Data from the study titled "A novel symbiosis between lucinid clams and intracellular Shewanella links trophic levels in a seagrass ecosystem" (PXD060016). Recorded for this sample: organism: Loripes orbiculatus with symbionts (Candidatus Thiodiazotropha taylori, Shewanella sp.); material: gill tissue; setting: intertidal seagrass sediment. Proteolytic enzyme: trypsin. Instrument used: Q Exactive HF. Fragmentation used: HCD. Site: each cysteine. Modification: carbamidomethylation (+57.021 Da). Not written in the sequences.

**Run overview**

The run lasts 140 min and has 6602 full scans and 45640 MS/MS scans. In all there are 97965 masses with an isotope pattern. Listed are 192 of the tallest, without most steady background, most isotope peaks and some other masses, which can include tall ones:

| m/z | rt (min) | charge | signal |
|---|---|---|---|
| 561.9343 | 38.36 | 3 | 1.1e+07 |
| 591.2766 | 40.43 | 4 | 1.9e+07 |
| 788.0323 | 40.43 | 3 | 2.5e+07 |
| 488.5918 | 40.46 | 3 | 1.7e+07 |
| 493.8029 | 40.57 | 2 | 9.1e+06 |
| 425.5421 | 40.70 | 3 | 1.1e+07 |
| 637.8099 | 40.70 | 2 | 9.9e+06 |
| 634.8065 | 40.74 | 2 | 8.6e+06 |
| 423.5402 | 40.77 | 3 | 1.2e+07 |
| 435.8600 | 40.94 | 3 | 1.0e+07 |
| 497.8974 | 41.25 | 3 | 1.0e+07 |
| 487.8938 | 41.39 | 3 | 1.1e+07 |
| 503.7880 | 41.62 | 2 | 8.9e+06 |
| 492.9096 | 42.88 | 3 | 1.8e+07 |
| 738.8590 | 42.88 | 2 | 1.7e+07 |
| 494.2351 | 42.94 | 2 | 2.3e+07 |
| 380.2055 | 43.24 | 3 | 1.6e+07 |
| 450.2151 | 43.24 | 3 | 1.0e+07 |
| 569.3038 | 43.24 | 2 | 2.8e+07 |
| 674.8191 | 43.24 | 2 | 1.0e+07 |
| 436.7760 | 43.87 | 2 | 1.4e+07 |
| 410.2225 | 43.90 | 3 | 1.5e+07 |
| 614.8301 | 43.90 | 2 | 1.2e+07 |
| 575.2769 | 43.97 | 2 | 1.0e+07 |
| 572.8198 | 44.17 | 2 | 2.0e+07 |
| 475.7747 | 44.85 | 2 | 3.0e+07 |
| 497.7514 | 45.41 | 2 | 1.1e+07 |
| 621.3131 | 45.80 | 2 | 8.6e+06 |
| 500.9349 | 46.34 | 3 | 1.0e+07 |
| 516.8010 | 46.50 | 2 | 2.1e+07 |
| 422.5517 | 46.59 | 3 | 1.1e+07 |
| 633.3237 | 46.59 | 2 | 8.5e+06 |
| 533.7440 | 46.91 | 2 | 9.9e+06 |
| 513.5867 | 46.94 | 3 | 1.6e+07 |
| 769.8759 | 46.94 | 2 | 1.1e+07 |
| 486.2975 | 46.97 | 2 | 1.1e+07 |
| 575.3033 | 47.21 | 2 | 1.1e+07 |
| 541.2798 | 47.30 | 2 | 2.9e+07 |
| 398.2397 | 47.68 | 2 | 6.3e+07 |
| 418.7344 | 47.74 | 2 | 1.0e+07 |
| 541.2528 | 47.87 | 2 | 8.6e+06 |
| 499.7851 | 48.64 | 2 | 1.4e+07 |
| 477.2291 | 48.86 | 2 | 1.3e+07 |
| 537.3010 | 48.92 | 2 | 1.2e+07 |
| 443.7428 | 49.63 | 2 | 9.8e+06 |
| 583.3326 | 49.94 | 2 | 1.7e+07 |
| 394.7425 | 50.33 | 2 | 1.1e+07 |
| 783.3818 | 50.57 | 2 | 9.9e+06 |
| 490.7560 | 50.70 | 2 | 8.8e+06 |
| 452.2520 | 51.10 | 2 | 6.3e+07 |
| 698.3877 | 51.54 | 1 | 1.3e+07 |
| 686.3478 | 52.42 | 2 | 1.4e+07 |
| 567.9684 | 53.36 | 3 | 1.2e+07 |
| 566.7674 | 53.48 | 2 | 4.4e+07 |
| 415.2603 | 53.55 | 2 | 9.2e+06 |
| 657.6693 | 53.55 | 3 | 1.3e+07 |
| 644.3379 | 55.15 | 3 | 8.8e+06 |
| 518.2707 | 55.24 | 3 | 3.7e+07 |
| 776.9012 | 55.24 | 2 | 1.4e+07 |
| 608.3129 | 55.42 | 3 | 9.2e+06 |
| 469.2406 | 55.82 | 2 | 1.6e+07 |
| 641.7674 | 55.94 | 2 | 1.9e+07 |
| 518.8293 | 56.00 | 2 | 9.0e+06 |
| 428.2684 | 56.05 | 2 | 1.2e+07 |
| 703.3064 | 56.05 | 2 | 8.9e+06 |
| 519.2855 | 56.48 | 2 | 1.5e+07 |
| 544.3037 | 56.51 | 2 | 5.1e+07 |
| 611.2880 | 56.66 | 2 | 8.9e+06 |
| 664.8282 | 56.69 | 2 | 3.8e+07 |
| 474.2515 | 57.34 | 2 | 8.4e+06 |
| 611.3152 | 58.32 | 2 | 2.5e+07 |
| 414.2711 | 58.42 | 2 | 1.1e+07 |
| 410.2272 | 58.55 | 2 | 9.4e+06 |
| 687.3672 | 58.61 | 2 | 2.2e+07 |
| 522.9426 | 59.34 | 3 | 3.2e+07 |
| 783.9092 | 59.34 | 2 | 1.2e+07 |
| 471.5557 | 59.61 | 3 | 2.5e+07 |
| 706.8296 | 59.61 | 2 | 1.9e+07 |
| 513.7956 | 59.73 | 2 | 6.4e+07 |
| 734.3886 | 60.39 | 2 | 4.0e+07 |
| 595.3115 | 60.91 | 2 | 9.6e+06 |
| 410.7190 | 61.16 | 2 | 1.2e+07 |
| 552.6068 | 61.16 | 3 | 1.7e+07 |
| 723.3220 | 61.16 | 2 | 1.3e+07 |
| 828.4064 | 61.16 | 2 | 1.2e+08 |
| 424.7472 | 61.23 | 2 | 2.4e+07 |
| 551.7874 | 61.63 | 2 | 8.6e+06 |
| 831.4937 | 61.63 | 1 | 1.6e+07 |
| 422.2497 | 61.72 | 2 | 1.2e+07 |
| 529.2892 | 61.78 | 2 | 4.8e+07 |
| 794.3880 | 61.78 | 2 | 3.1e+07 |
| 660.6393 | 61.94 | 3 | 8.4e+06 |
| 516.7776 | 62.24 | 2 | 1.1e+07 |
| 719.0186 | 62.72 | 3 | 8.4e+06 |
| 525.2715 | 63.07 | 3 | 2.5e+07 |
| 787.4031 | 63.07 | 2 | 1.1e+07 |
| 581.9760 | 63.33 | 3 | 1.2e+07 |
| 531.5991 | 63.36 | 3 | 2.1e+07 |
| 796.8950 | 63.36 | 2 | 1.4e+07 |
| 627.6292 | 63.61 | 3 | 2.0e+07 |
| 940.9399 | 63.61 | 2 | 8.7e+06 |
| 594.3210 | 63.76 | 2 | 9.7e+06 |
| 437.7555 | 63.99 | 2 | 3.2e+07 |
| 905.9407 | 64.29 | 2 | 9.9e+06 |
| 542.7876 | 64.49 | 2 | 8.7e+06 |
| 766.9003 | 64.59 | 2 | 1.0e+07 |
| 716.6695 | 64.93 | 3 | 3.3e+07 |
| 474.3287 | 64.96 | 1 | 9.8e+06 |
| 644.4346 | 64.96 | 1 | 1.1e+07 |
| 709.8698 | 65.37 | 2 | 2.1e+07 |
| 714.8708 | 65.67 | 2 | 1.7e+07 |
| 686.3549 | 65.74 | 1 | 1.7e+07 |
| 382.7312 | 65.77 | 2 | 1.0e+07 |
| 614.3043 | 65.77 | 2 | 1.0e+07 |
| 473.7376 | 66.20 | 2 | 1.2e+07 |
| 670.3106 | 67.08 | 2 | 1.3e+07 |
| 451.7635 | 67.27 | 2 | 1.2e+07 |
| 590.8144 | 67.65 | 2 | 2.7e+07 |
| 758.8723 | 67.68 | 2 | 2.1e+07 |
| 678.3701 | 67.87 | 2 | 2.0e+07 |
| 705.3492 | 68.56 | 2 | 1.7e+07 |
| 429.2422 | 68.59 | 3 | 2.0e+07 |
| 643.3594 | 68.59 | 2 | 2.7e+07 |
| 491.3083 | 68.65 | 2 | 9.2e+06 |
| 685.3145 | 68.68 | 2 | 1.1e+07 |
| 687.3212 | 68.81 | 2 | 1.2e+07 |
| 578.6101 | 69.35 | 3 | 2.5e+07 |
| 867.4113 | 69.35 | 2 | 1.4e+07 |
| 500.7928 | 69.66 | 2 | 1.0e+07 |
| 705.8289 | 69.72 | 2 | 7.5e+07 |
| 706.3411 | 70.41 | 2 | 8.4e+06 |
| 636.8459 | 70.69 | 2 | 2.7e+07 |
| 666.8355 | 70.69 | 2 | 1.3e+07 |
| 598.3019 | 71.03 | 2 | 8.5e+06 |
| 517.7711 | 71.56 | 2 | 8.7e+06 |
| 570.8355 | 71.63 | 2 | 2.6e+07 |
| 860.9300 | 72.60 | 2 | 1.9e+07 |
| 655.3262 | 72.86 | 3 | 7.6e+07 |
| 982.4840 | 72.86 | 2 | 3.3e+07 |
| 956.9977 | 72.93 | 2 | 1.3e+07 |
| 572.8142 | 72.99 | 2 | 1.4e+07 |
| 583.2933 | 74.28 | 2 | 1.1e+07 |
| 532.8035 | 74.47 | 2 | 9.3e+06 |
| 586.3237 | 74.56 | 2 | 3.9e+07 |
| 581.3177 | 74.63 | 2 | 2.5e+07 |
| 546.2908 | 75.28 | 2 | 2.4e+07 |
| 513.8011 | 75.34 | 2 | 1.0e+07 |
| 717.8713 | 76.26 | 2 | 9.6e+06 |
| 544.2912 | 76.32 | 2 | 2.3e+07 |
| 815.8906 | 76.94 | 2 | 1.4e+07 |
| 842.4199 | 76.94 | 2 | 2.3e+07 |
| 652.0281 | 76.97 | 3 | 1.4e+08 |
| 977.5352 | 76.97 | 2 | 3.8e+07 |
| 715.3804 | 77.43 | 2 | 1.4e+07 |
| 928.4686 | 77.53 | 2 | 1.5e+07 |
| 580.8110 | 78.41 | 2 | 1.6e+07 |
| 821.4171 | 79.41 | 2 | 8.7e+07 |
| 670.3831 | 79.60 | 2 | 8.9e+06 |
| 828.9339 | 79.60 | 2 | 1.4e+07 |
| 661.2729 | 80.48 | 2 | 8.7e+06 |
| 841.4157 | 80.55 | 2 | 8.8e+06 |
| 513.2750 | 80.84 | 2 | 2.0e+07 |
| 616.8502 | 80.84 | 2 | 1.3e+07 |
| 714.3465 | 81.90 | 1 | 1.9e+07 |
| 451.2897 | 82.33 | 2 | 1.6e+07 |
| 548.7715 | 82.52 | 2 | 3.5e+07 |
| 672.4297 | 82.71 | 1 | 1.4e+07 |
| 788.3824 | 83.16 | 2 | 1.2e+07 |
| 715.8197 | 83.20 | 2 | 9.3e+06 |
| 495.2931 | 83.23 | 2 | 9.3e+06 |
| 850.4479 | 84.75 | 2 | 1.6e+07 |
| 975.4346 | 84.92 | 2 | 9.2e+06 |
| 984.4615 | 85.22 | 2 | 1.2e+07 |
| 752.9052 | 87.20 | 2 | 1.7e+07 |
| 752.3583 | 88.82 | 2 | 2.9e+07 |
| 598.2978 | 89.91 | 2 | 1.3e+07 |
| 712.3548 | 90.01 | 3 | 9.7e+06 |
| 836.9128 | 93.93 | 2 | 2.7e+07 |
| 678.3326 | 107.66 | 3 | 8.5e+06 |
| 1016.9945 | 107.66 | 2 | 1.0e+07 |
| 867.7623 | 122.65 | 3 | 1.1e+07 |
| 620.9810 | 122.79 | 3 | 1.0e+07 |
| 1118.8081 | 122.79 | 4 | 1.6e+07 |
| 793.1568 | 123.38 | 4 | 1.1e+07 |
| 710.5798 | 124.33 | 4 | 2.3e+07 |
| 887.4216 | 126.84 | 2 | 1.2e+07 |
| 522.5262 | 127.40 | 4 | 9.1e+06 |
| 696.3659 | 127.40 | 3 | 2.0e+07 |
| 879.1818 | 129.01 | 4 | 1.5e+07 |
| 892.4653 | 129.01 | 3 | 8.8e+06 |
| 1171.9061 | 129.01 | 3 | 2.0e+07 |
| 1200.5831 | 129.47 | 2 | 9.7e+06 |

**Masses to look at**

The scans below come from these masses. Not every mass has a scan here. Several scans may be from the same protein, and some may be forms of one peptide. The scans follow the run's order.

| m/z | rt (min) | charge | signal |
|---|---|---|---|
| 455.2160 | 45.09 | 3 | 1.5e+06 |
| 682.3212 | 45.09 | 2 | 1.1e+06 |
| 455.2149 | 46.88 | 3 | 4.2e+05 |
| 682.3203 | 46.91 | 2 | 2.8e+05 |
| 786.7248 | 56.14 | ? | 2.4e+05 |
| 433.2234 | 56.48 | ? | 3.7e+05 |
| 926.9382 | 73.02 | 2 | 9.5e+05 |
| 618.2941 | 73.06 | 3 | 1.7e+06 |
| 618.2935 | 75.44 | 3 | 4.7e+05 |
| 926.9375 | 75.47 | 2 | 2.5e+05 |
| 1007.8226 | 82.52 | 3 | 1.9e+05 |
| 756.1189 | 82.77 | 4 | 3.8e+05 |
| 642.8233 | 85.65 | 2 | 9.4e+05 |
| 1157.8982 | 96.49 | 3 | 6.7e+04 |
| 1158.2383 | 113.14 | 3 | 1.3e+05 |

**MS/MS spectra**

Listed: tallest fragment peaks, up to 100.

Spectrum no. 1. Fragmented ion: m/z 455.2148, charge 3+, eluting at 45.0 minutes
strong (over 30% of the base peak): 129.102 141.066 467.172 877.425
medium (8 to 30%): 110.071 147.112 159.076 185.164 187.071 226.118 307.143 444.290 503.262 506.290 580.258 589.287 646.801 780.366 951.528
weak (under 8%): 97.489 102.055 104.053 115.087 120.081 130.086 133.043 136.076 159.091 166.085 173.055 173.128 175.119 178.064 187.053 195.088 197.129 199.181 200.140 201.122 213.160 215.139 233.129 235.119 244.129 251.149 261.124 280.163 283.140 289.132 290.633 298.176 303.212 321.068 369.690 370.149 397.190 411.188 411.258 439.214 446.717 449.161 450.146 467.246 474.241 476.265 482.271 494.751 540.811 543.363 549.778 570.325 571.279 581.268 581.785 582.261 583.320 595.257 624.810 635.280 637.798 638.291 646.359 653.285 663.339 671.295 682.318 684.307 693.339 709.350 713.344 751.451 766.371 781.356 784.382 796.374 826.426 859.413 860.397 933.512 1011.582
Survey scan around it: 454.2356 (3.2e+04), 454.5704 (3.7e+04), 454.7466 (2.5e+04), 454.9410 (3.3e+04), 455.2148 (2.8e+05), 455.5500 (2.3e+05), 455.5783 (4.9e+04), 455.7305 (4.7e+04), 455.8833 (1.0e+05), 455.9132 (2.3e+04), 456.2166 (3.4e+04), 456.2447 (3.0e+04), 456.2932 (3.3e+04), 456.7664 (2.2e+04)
Ions assigned:
147.112  y1 +K
307.143  y2 +C
467.172  y3 +C
580.258  y4 +I
290.633  y4^2
693.339  y5 +L
780.366  y6 +S
877.425  y7 +P
439.214  y7^2
503.262  y8^2 +K
589.287  y10^2 +GD
646.801  y11^2 +D
187.071  b2 +AD
671.295  b7
784.382  b8 +L
129.102  y1-H2O
130.086  y1-NH3
289.132  y2-H2O
449.161  y3-H2O
450.146  y3-NH3
859.413  y7-H2O
860.397  y7-NH3
494.751  y8-NH3^2
637.798  y11-H2O^2
638.291  y11-NH3^2
653.285  b7-H2O
766.371  b8-H2O
159.076  a2
682.318  p^2
173.055  int(DG)
173.128  int(SL-CO)
201.122  int(SL)
244.129  int(DK)
280.163  int(PSL-H2O)
298.176  int(PSL)
321.068  int(CC)
411.258  int(PSLI)
133.043  imm C(cam)
Best candidate: ADGDKPSLICCK - confident
Source protein: Transketolase (tkt, A0A9E4N6I2, Candidatus Thiodiazotropha)

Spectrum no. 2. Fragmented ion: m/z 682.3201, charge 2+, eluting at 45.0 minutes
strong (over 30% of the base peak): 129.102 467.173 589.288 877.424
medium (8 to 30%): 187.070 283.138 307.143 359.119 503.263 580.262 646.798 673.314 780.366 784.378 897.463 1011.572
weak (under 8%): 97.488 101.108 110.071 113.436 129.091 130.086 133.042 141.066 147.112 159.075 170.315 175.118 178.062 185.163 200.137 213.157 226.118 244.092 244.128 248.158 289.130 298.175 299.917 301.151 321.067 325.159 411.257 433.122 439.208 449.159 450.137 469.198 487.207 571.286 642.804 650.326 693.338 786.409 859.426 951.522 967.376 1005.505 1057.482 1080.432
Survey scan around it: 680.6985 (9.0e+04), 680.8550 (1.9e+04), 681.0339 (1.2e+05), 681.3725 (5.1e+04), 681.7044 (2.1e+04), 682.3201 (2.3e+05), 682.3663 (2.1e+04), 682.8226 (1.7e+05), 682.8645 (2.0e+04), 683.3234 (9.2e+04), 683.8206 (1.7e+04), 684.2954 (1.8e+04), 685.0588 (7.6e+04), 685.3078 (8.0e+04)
The same neutral mass as scan 1, in a different charge state and at about the same time. Recurring here: that scan's y4, y5, y6, y7, y7^2, y8^2, y10^2 and y11^2.
Ions assigned:
147.112  y1 +K
307.143  y2 +C
467.173  y3 +C
580.262  y4 +I
693.338  y5 +L
780.366  y6 +S
877.424  y7 +P
439.208  y7^2
1005.505  y8 +K
503.263  y8^2
589.288  y10^2 +GD
646.798  y11^2 +D
187.070  b2 +AD
244.092  b3 +G
359.119  b4 +D
487.207  b5 +K
784.378  b8 +PSL
897.463  b9 +I
1057.482  b10 +C
129.102  y1-H2O
130.086  y1-NH3
289.130  y2-H2O
449.159  y3-H2O
469.198  b5-H2O
159.075  a2
673.314  p-H2O^2
244.128  int(DK)
298.175  int(PSL)
301.151  int(GDK)
321.067  int(CC)
411.257  int(PSLI)
571.286  int(PSLIC)
101.108  imm K
133.042  imm C(cam)
Best candidate: ADGDKPSLICCK - confident
Source protein: Transketolase (tkt, A0A9E4N6I2, Candidatus Thiodiazotropha)

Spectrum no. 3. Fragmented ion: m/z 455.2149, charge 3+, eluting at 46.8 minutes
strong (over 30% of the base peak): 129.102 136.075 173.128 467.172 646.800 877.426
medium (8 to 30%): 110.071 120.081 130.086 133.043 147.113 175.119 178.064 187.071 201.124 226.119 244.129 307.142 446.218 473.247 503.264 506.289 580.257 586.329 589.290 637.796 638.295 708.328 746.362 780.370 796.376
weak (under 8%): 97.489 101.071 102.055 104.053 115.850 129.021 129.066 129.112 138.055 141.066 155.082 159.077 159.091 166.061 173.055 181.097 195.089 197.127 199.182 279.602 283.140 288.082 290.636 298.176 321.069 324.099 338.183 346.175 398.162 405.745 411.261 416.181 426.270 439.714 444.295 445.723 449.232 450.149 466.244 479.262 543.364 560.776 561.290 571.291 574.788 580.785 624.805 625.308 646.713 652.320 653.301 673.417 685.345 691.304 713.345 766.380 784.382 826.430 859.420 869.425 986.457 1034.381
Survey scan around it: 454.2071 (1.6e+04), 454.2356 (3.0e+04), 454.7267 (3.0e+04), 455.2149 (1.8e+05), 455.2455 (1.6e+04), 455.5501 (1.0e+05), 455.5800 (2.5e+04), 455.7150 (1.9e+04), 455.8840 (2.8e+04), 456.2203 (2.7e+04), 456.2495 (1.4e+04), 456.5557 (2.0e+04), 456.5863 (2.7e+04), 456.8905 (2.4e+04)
Same precursor as scan 1, but 2 min later. Shared peaks include that scan's y3, y4, y4^2, y6, y7, y8^2, y10^2 and y11^2.
Ions assigned:
147.113  y1 +K
307.142  y2 +C
467.172  y3 +C
580.257  y4 +I
290.636  y4^2
780.370  y6 +SL
877.426  y7 +P
503.264  y8^2 +K
560.776  y9^2 +D
589.290  y10^2 +G
646.800  y11^2 +D
187.071  b2 +AD
784.382  b8
449.232  b9^2 +I
129.102  y1-H2O
130.086  y1-NH3
450.149  y3-NH3
859.420  y7-H2O
637.796  y11-H2O^2
638.295  y11-NH3^2
766.380  b8-H2O
159.077  a2
173.055  int(DG)
173.128  int(SL-CO)
201.124  int(SL)
244.129  int(DK)
288.082  int(DGD)
298.176  int(PSL)
321.069  int(CC)
411.261  int(PSLI)
426.270  int(KPSL)
571.291  int(PSLIC)
133.043  imm C(cam)
Best candidate: ADGDKPSLICCK - confident
Source protein: Transketolase (tkt, A0A9E4N6I2, Candidatus Thiodiazotropha)

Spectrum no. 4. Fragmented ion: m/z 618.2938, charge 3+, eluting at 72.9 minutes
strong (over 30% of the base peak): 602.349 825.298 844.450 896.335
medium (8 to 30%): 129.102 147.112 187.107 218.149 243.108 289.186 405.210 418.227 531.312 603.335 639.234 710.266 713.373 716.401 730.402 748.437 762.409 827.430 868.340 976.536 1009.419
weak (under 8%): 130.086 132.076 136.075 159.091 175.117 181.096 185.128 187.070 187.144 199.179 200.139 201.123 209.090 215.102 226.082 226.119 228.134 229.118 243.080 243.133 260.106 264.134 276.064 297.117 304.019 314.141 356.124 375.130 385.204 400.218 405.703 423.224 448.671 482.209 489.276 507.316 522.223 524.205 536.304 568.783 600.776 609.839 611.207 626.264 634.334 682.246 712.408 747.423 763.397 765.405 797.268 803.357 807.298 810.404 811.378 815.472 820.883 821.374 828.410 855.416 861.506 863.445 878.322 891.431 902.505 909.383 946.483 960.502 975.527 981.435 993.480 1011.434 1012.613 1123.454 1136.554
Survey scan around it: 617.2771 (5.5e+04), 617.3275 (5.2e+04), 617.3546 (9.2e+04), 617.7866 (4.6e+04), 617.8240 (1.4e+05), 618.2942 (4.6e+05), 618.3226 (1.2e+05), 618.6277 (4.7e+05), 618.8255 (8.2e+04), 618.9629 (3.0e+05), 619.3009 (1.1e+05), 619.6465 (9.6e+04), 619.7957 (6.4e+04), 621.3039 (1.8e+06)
Ions assigned:
147.112  y1 +K
218.149  y2 +A
289.186  y3 +A
418.227  y4 +E
531.312  y5 +I
602.349  y6 +A
730.402  y7 +Q
844.450  y8 +N
215.102  b2 +DV
524.205  b5 +DGH
639.234  b6 +D
710.266  b7 +A
825.298  b8 +D
896.335  b9 +A
448.671  b9^2
1009.419  b10 +I
1123.454  b11 +N
626.264  b12^2 +Q
129.102  y1-H2O
130.086  y1-NH3
200.139  y2-H2O
201.123  y2-NH3
400.218  y4-H2O
713.373  y7-NH3
827.430  y8-NH3
811.378  y16-NH3^2
878.322  b9-H2O
187.107  a2
868.340  a9
185.128  int(AI)
187.070  int(DA)
228.134  int(IN)
243.108  int(NQ)
243.133  int(IE)
385.204  int(AIEA)
Best candidate: DVDGHDADAINQAIEAAK - confident
Source protein: Transketolase (tkt, A0A9E4N6I2, Candidatus Thiodiazotropha)

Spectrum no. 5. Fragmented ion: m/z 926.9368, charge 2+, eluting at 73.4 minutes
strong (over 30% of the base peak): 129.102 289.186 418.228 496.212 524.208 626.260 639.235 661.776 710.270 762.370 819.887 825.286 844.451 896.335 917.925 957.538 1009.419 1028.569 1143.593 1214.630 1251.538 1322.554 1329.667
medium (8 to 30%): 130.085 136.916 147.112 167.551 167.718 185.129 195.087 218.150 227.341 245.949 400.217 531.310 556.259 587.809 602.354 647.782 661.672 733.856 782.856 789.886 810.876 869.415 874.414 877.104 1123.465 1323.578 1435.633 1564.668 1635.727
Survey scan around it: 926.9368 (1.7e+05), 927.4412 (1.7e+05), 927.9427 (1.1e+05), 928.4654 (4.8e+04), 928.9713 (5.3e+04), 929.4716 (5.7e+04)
The same neutral mass as scan 4, in a different charge state and at about the same time. Shared peaks include that scan's b12^2, y1, y2, y3, y4, y5, y6 and y8.
Ions assigned:
147.112  y1 +K
218.150  y2 +A
289.186  y3 +A
418.228  y4 +E
531.310  y5 +I
602.354  y6 +A
844.451  y8 +NQ
957.538  y9 +I
1028.569  y10 +A
1143.593  y11 +D
1214.630  y12 +A
1329.667  y13 +D
733.856  y14^2 +H
762.370  y15^2 +G
819.887  y16^2 +D
869.415  y17^2 +V
524.208  b5
639.235  b6 +D
710.270  b7 +A
825.286  b8 +D
896.335  b9 +A
1009.419  b10 +I
1123.465  b11 +N
1251.538  b12 +Q
626.260  b12^2
1322.554  b13 +A
661.776  b13^2
1435.633  b14 +I
1564.668  b15 +E
782.856  b15^2
1635.727  b16 +A
129.102  y1-H2O
130.085  y1-NH3
400.217  y4-H2O
810.876  y16-H2O^2
496.212  b10-H2O^2
917.925  p-H2O^2
185.129  int(AI)
195.087  int(GH)
Best candidate: DVDGHDADAINQAIEAAK - confident
Source protein: Transketolase (tkt, A0A9E4N6I2, Candidatus Thiodiazotropha)

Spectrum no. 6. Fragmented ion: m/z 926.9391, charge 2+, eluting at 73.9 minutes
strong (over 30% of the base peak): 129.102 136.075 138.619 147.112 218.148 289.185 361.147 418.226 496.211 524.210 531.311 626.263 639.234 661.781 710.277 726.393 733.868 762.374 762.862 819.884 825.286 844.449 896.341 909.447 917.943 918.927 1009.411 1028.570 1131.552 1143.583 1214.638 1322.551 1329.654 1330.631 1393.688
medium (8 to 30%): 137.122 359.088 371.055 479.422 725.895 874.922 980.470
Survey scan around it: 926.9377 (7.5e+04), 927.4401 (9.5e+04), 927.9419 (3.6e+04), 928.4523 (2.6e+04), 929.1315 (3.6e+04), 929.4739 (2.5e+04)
Same neutral mass as scan 4, at another charge. Recurring here: that scan's b10, b12^2, y1, y2, y3, y4, y5 and y8.
Ions assigned:
147.112  y1 +K
218.148  y2 +A
289.185  y3 +A
418.226  y4 +E
531.311  y5 +I
844.449  y8 +NQA
1028.570  y10 +AI
1143.583  y11 +D
1214.638  y12 +A
1329.654  y13 +D
733.868  y14^2 +H
762.374  y15^2 +G
819.884  y16^2 +D
524.210  b5
639.234  b6 +D
710.277  b7 +A
825.286  b8 +D
896.341  b9 +A
1009.411  b10 +I
626.263  b12^2 +NQ
1322.551  b13 +A
661.781  b13^2
129.102  y1-H2O
496.211  b10-H2O^2
917.943  p-H2O^2
Best candidate: DVDGHDADAINQAIEAAK - confident
Source protein: Transketolase (tkt, A0A9E4N6I2, Candidatus Thiodiazotropha)

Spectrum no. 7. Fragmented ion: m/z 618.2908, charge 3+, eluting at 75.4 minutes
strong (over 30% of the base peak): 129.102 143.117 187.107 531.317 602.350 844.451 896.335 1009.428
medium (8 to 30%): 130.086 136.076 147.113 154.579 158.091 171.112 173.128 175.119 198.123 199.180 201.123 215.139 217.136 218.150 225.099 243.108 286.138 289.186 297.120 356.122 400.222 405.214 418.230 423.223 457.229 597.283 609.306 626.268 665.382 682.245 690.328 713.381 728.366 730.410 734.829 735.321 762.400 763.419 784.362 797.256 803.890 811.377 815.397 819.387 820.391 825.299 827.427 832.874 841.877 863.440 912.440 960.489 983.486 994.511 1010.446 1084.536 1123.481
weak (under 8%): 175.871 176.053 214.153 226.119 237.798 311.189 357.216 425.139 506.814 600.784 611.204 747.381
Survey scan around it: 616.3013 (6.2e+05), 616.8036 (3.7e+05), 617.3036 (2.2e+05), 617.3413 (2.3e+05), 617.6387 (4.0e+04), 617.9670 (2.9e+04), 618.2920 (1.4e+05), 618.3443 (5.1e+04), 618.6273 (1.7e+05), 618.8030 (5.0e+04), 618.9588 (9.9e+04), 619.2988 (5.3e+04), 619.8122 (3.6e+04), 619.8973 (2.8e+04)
Same neutral mass as scan 5, in a different charge state, but 2 min later. Recurring here: that scan's b12^2, y1, y2, y3, y4, y5, y6 and y8.
Ions assigned:
147.113  y1 +K
218.150  y2 +A
289.186  y3 +A
418.230  y4 +E
531.317  y5 +I
602.350  y6 +A
730.410  y7 +Q
844.451  y8 +N
825.299  b8
896.335  b9 +A
1009.428  b10 +I
1123.481  b11 +N
626.268  b12^2 +Q
129.102  y1-H2O
130.086  y1-NH3
201.123  y2-NH3
400.222  y4-H2O
713.381  y7-NH3
827.427  y8-NH3
811.377  y16-NH3^2
187.107  a2
243.108  int(NQ)
425.139  int(DGHD)
Best candidate: DVDGHDADAINQAIEAAK - fairly confident
Source protein: Transketolase (tkt, A0A9E4N6I2, Candidatus Thiodiazotropha)

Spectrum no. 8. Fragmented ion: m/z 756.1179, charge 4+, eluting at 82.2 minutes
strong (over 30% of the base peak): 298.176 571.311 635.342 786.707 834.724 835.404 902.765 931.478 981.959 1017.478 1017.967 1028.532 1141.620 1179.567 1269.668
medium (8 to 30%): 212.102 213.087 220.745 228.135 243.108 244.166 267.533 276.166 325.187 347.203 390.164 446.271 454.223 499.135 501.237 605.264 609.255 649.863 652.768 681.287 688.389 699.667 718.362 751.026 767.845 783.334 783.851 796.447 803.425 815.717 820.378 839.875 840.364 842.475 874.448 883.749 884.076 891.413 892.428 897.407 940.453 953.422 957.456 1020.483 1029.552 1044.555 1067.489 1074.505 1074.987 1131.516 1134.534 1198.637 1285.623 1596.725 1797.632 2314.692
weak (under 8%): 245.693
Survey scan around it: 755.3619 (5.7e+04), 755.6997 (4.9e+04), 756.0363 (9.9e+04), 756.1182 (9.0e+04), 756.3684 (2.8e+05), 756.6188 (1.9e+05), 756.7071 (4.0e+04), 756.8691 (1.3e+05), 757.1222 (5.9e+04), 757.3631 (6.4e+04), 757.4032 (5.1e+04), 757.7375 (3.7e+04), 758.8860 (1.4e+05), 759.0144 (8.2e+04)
Ions assigned:
276.166  y2 +TR
347.203  y3 +A
446.271  y4 +V
688.389  y6 +EI
803.425  y7 +D
874.448  y8 +A
931.478  y9 +G
1044.555  y10 +L
1141.620  y11 +P
571.311  y11^2
1269.668  y13 +GA
635.342  y13^2
981.959  y19^2
1017.478  y20^2 +A
1179.567  y23^2 +PNL
786.707  y23^3
815.717  y24^3 +S
834.724  y25^3 +G
883.749  y26^3 +F
902.765  y27^3 +G
940.453  y28^3 +I
1074.505  b22^2
892.428  b27^3
298.176  b3-H2O
212.102  int(PN)
228.135  int(NL)
325.187  int(PNL)
884.076  y26^3+i
Best candidate: TTIGFGSPNLAGSHDCHGAPLGADEIVATR - confident
Source protein: Transketolase (tkt, A0A9E4N6I2, Candidatus Thiodiazotropha)

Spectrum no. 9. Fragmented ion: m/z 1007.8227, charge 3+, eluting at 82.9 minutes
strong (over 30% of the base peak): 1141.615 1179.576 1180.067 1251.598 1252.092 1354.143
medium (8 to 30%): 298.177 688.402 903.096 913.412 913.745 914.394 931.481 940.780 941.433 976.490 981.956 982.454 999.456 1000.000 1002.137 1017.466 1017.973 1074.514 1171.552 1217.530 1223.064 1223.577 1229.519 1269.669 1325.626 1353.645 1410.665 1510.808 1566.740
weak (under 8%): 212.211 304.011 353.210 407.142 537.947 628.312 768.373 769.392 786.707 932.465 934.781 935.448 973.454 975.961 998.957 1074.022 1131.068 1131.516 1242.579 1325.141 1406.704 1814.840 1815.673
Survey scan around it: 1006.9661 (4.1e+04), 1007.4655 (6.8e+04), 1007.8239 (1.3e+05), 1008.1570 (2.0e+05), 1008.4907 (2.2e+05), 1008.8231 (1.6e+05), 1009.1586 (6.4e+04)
The same neutral mass as scan 8, in a different charge state. Shared peaks include that scan's b22^2, y6, y9, y11, y13, y19^2, y20^2 and y23^2.
Ions assigned:
688.402  y6
931.481  y9 +GAD
1141.615  y11 +PL
1269.669  y13 +GA
1566.740  y15 +CH
981.956  y19^2
1017.466  y20^2 +A
1074.022  y21^2 +L
1179.576  y23^2 +PN
1223.064  y24^2 +S
1251.598  y25^2 +G
1325.141  y26^2 +F
1353.645  y27^2 +G
1074.514  b22^2
973.454  y19-NH3^2
1242.579  y25-H2O^2
298.177  b3-H2O
1002.137  p-NH3^3
982.454  y19^2+i
1017.973  y20^2+i
1180.067  y23^2+i
1252.092  y25^2+i
1354.143  y27^2+i
Best candidate: TTIGFGSPNLAGSHDCHGAPLGADEIVATR - fairly confident
Source protein: Transketolase (tkt, A0A9E4N6I2, Candidatus Thiodiazotropha)

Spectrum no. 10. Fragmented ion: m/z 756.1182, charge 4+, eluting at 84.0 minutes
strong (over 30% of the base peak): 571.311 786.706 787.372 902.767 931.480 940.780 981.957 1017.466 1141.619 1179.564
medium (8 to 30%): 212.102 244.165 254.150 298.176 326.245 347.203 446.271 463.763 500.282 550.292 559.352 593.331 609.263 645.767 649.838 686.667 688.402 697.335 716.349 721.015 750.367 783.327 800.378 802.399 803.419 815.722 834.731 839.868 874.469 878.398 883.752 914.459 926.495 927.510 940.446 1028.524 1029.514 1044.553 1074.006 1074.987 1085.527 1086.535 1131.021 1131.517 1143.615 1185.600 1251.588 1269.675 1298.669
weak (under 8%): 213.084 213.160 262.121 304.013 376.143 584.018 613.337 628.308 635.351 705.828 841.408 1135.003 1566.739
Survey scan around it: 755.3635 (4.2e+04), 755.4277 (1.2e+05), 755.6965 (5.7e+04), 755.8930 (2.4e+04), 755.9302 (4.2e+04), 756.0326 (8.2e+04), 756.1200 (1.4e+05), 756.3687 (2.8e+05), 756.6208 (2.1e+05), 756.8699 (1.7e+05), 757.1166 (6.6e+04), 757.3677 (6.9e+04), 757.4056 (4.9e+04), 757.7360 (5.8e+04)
The same precursor as scan 8, but 2 min later. Recurring here: scan 8's y20^2, y23^2, y23^3, y24^3, y25^3, y26^3, y27^3 and y28^3.
Ions assigned:
347.203  y3 +ATR
446.271  y4 +V
559.352  y5 +I
688.402  y6 +E
803.419  y7 +D
874.469  y8 +A
931.480  y9 +G
1044.553  y10 +L
1141.619  y11 +P
571.311  y11^2
1269.675  y13 +GA
635.351  y13^2
1566.739  y15 +CH
841.408  y16^2 +D
981.957  y19^2 +GSH
1017.466  y20^2 +A
1074.006  y21^2 +L
716.349  y21^3
1131.021  y22^2 +N
1179.564  y23^2 +P
786.706  y23^3
815.722  y24^3 +S
1251.588  y25^2 +G
834.731  y25^3
883.752  y26^3 +F
902.767  y27^3 +G
940.446  y28^3 +I
914.459  y9-NH3
298.176  b3-H2O
1185.600  b13-H2O
212.102  int(PN)
213.160  int(IV)
940.780  y28^3+i
1131.517  y22^2+i
Best candidate: TTIGFGSPNLAGSHDCHGAPLGADEIVATR - confident
Source protein: Transketolase (tkt, A0A9E4N6I2, Candidatus Thiodiazotropha)

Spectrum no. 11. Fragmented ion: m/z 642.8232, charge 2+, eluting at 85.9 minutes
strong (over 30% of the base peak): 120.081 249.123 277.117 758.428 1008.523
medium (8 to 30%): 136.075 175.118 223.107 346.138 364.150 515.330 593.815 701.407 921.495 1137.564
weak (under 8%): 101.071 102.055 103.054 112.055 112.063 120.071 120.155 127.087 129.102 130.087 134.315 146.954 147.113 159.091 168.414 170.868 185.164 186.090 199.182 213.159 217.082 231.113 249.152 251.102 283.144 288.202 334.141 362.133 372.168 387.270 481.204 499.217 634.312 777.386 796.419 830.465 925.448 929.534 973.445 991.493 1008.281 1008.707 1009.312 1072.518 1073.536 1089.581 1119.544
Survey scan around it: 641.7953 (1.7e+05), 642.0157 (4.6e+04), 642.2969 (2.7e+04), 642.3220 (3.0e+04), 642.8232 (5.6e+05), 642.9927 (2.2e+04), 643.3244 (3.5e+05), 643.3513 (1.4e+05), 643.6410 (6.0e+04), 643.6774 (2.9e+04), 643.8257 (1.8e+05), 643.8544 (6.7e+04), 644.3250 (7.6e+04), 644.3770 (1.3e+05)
Ions assigned:
175.118  y1 +R
288.202  y2 +I
387.270  y3 +V
515.330  y4 +Q
701.407  y5 +W
758.428  y6 +G
921.495  y7 +Y
1008.523  y8 +S
1137.564  y9 +E
277.117  b2 +FE
364.150  b3 +S
991.493  y8-NH3
1119.544  y9-H2O
346.138  b3-H2O
249.123  a2
634.312  p-NH3^2
185.164  int(VI-CO)
213.159  int(VI)
217.082  int(ES)
223.107  int(SY-CO)
251.102  int(SY)
372.168  int(GWQ)
101.071  imm Q
102.055  imm E
120.081  imm F
136.075  imm Y
159.091  imm W
Best candidate: FESYGWQVIR - confident
Source protein: Transketolase (tkt, A0A9E4N6I2, Candidatus Thiodiazotropha)

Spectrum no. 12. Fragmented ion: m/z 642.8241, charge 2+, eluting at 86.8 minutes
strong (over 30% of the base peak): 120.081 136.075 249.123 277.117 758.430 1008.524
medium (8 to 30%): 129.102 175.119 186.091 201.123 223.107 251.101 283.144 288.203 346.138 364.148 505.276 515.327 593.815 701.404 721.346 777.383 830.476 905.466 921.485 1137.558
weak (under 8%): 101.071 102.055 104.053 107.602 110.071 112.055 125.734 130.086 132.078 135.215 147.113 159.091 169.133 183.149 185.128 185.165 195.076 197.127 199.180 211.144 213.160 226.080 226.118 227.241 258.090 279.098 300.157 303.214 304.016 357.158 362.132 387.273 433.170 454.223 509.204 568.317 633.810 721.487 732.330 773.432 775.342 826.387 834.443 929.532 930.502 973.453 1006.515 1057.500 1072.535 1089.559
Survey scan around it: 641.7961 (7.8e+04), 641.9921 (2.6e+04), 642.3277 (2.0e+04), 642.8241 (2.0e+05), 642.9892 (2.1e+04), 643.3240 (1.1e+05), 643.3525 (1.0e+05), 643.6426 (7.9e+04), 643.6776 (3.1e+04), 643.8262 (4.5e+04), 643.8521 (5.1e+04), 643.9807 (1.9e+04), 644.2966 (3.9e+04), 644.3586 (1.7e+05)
Same precursor as scan 11. The peaks in common include that scan's y2, y3, y4, y5, y6, y7, y8 and y9.
Ions assigned:
175.119  y1 +R
288.203  y2 +I
387.273  y3 +V
515.327  y4 +Q
701.404  y5 +W
758.430  y6 +G
921.485  y7 +Y
1008.524  y8 +S
1137.558  y9 +E
277.117  b2 +FE
364.148  b3 +S
346.138  b3-H2O
509.204  b4-H2O
249.123  a2
633.810  p-H2O^2
185.165  int(VI-CO)
213.160  int(VI)
223.107  int(SY-CO)
251.101  int(SY)
101.071  imm Q
102.055  imm E
120.081  imm F
136.075  imm Y
159.091  imm W
Best candidate: FESYGWQVIR - confident
Source protein: Transketolase (tkt, A0A9E4N6I2, Candidatus Thiodiazotropha)

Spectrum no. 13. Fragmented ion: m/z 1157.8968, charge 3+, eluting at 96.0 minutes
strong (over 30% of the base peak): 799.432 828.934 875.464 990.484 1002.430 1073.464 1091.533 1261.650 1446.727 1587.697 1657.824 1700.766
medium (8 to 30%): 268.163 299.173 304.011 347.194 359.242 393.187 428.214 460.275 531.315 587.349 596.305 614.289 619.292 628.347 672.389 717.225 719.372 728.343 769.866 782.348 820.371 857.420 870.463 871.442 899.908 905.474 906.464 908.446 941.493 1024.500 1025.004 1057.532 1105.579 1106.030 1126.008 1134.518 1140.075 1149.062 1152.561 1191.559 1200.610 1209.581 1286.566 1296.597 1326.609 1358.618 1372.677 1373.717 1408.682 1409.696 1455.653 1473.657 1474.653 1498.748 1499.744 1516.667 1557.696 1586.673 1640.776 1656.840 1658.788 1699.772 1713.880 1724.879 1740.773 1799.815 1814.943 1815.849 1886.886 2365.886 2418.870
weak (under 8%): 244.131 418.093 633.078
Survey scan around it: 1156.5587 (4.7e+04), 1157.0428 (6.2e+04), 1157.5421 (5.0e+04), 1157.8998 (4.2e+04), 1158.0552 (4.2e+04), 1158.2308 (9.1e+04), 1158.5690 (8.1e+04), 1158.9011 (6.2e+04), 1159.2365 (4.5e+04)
Ions assigned:
347.194  y3 +AEK
460.275  y4 +L
531.315  y5 +A
719.372  y7 +GM
875.464  y9 +GV
990.484  y10 +N(+0.98)
1091.533  y11 +T
1261.650  y13 +GI
1446.727  y15 +GQ
1656.840  y17 +PL
828.934  y17^2
1713.880  y18 +G
1814.943  y19 +T
393.187  b4
619.292  b6 +PE
782.348  b7 +Y
1002.430  b9 +GY
1073.464  b10 +A
1326.609  b13 +PGV
1455.653  b14 +E
728.343  b14^2
1815.849  b18
1106.030  b22^2
1134.518  b23^2 +G
1372.677  y14-NH3
820.371  b16-H2O^2
1740.773  b17-H2O
1126.008  b23-NH3^2
268.163  int(GPL)
299.173  int(LGQ)
Best candidate: TPGHPEYGYAPGVETTTGPLGQGITN(+0.98)GVGMALAEK - confident
Source protein: Transketolase (tkt, A0A9E4N6I2, Candidatus Thiodiazotropha)

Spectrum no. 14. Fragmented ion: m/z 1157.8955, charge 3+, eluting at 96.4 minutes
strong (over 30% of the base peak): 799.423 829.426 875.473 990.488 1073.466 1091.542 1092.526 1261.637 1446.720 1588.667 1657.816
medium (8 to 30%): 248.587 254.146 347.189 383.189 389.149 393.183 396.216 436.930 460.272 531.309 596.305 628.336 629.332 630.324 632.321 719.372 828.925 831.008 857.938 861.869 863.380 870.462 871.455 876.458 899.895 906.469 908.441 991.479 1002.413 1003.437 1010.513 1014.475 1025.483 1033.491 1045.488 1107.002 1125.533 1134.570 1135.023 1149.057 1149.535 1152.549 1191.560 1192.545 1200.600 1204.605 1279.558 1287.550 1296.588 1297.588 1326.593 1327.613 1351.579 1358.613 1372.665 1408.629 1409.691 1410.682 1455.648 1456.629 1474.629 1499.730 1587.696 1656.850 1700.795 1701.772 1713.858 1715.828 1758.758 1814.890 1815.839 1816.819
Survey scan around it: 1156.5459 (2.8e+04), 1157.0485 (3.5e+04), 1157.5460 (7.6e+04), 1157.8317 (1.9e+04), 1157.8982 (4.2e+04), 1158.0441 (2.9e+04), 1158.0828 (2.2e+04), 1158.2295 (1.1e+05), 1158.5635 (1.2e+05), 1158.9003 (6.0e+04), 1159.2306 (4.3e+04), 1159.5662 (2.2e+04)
Same precursor as scan 13 and at about the same time. Shared peaks include scan 13's y9, y10, y11, y13, y15, y17, y17^2 and y18.
Ions assigned:
347.189  y3 +AEK
460.272  y4 +L
531.309  y5 +A
719.372  y7 +GM
875.473  y9 +GV
990.488  y10 +N(+0.98)
1091.542  y11 +T
1204.605  y12 +I
1261.637  y13 +G
1446.720  y15 +GQ
1656.850  y17 +PL
828.925  y17^2
1713.858  y18 +G
1814.890  y19 +T
393.183  b4
1002.413  b9
1073.466  b10 +A
1326.593  b13 +PGV
1455.648  b14 +E
1758.758  b17 +TTT
1815.839  b18 +G
1327.613  b27^2
1372.665  y14-NH3
1125.533  b23-H2O^2
254.146  int(PGV)
383.189  int(PGVE)
829.426  y17^2+i
Best candidate: TPGHPEYGYAPGVETTTGPLGQGITN(+0.98)GVGMALAEK - confident
Source protein: Transketolase (tkt, A0A9E4N6I2, Candidatus Thiodiazotropha)

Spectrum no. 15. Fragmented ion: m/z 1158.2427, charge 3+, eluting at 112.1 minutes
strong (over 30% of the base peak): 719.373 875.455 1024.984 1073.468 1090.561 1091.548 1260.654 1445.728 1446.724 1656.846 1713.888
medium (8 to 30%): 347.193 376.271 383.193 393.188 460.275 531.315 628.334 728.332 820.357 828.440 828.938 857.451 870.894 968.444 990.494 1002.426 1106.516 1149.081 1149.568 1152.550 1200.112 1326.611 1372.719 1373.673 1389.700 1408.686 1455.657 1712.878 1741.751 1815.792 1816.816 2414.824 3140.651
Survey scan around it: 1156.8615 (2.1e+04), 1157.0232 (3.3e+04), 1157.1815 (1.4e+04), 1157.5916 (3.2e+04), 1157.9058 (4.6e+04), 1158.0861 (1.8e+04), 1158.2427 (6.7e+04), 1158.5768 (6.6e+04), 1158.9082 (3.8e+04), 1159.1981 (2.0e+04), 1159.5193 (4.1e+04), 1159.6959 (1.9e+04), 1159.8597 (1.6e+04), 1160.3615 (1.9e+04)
Ions assigned:
347.193  y3 +AEK
460.275  y4 +L
531.315  y5 +A
719.373  y7 +GM
875.455  y9 +GV
990.494  y10 +N(+0.98)
1091.548  y11 +T
1389.700  y14 +QGI
1446.724  y15 +G
1656.846  y17 +PL
828.938  y17^2
1713.888  y18 +G
857.451  y18^2
1200.112  y25^2
393.188  b4
1002.426  b9
1073.468  b10 +A
1326.611  b13 +PGV
1455.657  b14 +E
728.332  b14^2
1815.792  b18
870.894  b17-H2O^2
383.193  int(PGVE)
Best candidate: TPGHPEYGYAPGVETTTGPLGQGITN(+0.98)GVGMALAEK with an M+1 precursor - tentative or TPGHPEYGYAPGVETTTGPLGQ(+0.98)GITNGVGMALAEK with an M+1 precursor - doubtful
Source protein: Transketolase (tkt, A0A9E4N6I2, Candidatus Thiodiazotropha)

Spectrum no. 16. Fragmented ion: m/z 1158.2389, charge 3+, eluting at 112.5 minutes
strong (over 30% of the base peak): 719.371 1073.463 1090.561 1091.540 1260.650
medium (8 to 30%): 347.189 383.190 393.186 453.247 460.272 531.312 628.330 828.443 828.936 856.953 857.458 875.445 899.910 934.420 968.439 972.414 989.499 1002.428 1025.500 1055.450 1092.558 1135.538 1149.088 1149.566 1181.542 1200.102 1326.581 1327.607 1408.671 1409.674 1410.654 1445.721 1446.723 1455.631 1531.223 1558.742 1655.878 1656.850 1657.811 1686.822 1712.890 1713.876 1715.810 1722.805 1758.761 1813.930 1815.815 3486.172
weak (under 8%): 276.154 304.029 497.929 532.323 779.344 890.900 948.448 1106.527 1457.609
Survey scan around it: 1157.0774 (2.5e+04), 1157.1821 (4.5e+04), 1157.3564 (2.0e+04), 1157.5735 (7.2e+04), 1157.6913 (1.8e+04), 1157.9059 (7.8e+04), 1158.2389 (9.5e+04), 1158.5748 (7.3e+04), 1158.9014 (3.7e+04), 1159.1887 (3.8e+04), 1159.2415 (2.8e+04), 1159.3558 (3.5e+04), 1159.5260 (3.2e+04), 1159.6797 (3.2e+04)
Ions assigned:
276.154  y2 +EK
347.189  y3 +A
460.272  y4 +L
531.312  y5 +A
719.371  y7 +GM
875.445  y9 +GV
989.499  y10 +N
1090.561  y11 +T
1260.650  y13 +GI
1445.721  y15 +GQ
1655.878  y17 +PL
828.443  y17^2
1712.890  y18 +G
856.953  y18^2
1813.930  y19 +T
393.186  b4
1002.428  b9
1073.463  b10 +A
1326.581  b13 +PGV
1455.631  b14 +E
1758.761  b17 +TTT
1815.815  b18 +G
857.458  y9-H2O
1531.223  y31-NH3^2
1055.450  b10-H2O
383.190  int(PGVE)
1446.723  y15+i
Best candidate: TPGHPEYGYAPGVETTTGPLGQGITNGVGMALAEK with an M+2 precursor - fairly confident
Source protein: Transketolase (tkt, A0A9E4N6I2, Candidatus Thiodiazotropha)

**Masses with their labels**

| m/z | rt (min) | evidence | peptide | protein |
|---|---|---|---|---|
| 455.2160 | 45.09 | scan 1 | ADGDKPSLICCK | tkt |
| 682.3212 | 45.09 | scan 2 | ADGDKPSLICCK | tkt |
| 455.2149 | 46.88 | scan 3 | ADGDKPSLICCK | tkt |
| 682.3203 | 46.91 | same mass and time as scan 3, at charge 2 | ADGDKPSLICCK | tkt |
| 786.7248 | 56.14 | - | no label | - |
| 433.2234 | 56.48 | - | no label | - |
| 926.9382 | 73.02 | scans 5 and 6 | DVDGHDADAINQAIEAAK | tkt |
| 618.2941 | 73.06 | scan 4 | DVDGHDADAINQAIEAAK | tkt |
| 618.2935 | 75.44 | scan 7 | DVDGHDADAINQAIEAAK | tkt |
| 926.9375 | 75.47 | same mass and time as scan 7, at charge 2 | DVDGHDADAINQAIEAAK | tkt |
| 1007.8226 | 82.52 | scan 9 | TTIGFGSPNLAGSHDCHGAPLGADEIVATR | tkt |
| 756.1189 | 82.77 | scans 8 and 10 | TTIGFGSPNLAGSHDCHGAPLGADEIVATR | tkt |
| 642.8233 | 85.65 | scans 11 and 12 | FESYGWQVIR | tkt |
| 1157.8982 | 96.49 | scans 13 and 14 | TPGHPEYGYAPGVETTTGPLGQGITN(+0.98)GVGMALAEK | tkt |
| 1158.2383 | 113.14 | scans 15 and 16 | TPGHPEYGYAPGVETTTGPLGQGITNGVGMALAEK with an M+2 precursor | tkt |

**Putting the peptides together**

- Scans 1, 2, 3, 4, 5, 6, 7, 8, 9, 10, 11, 12, 13, 14, 15 and 16: 5 peptides of Transketolase (tkt, A0A9E4N6I2, Candidatus Thiodiazotropha). These scans cover residues 97-131 and 205-274 of its 662 residues.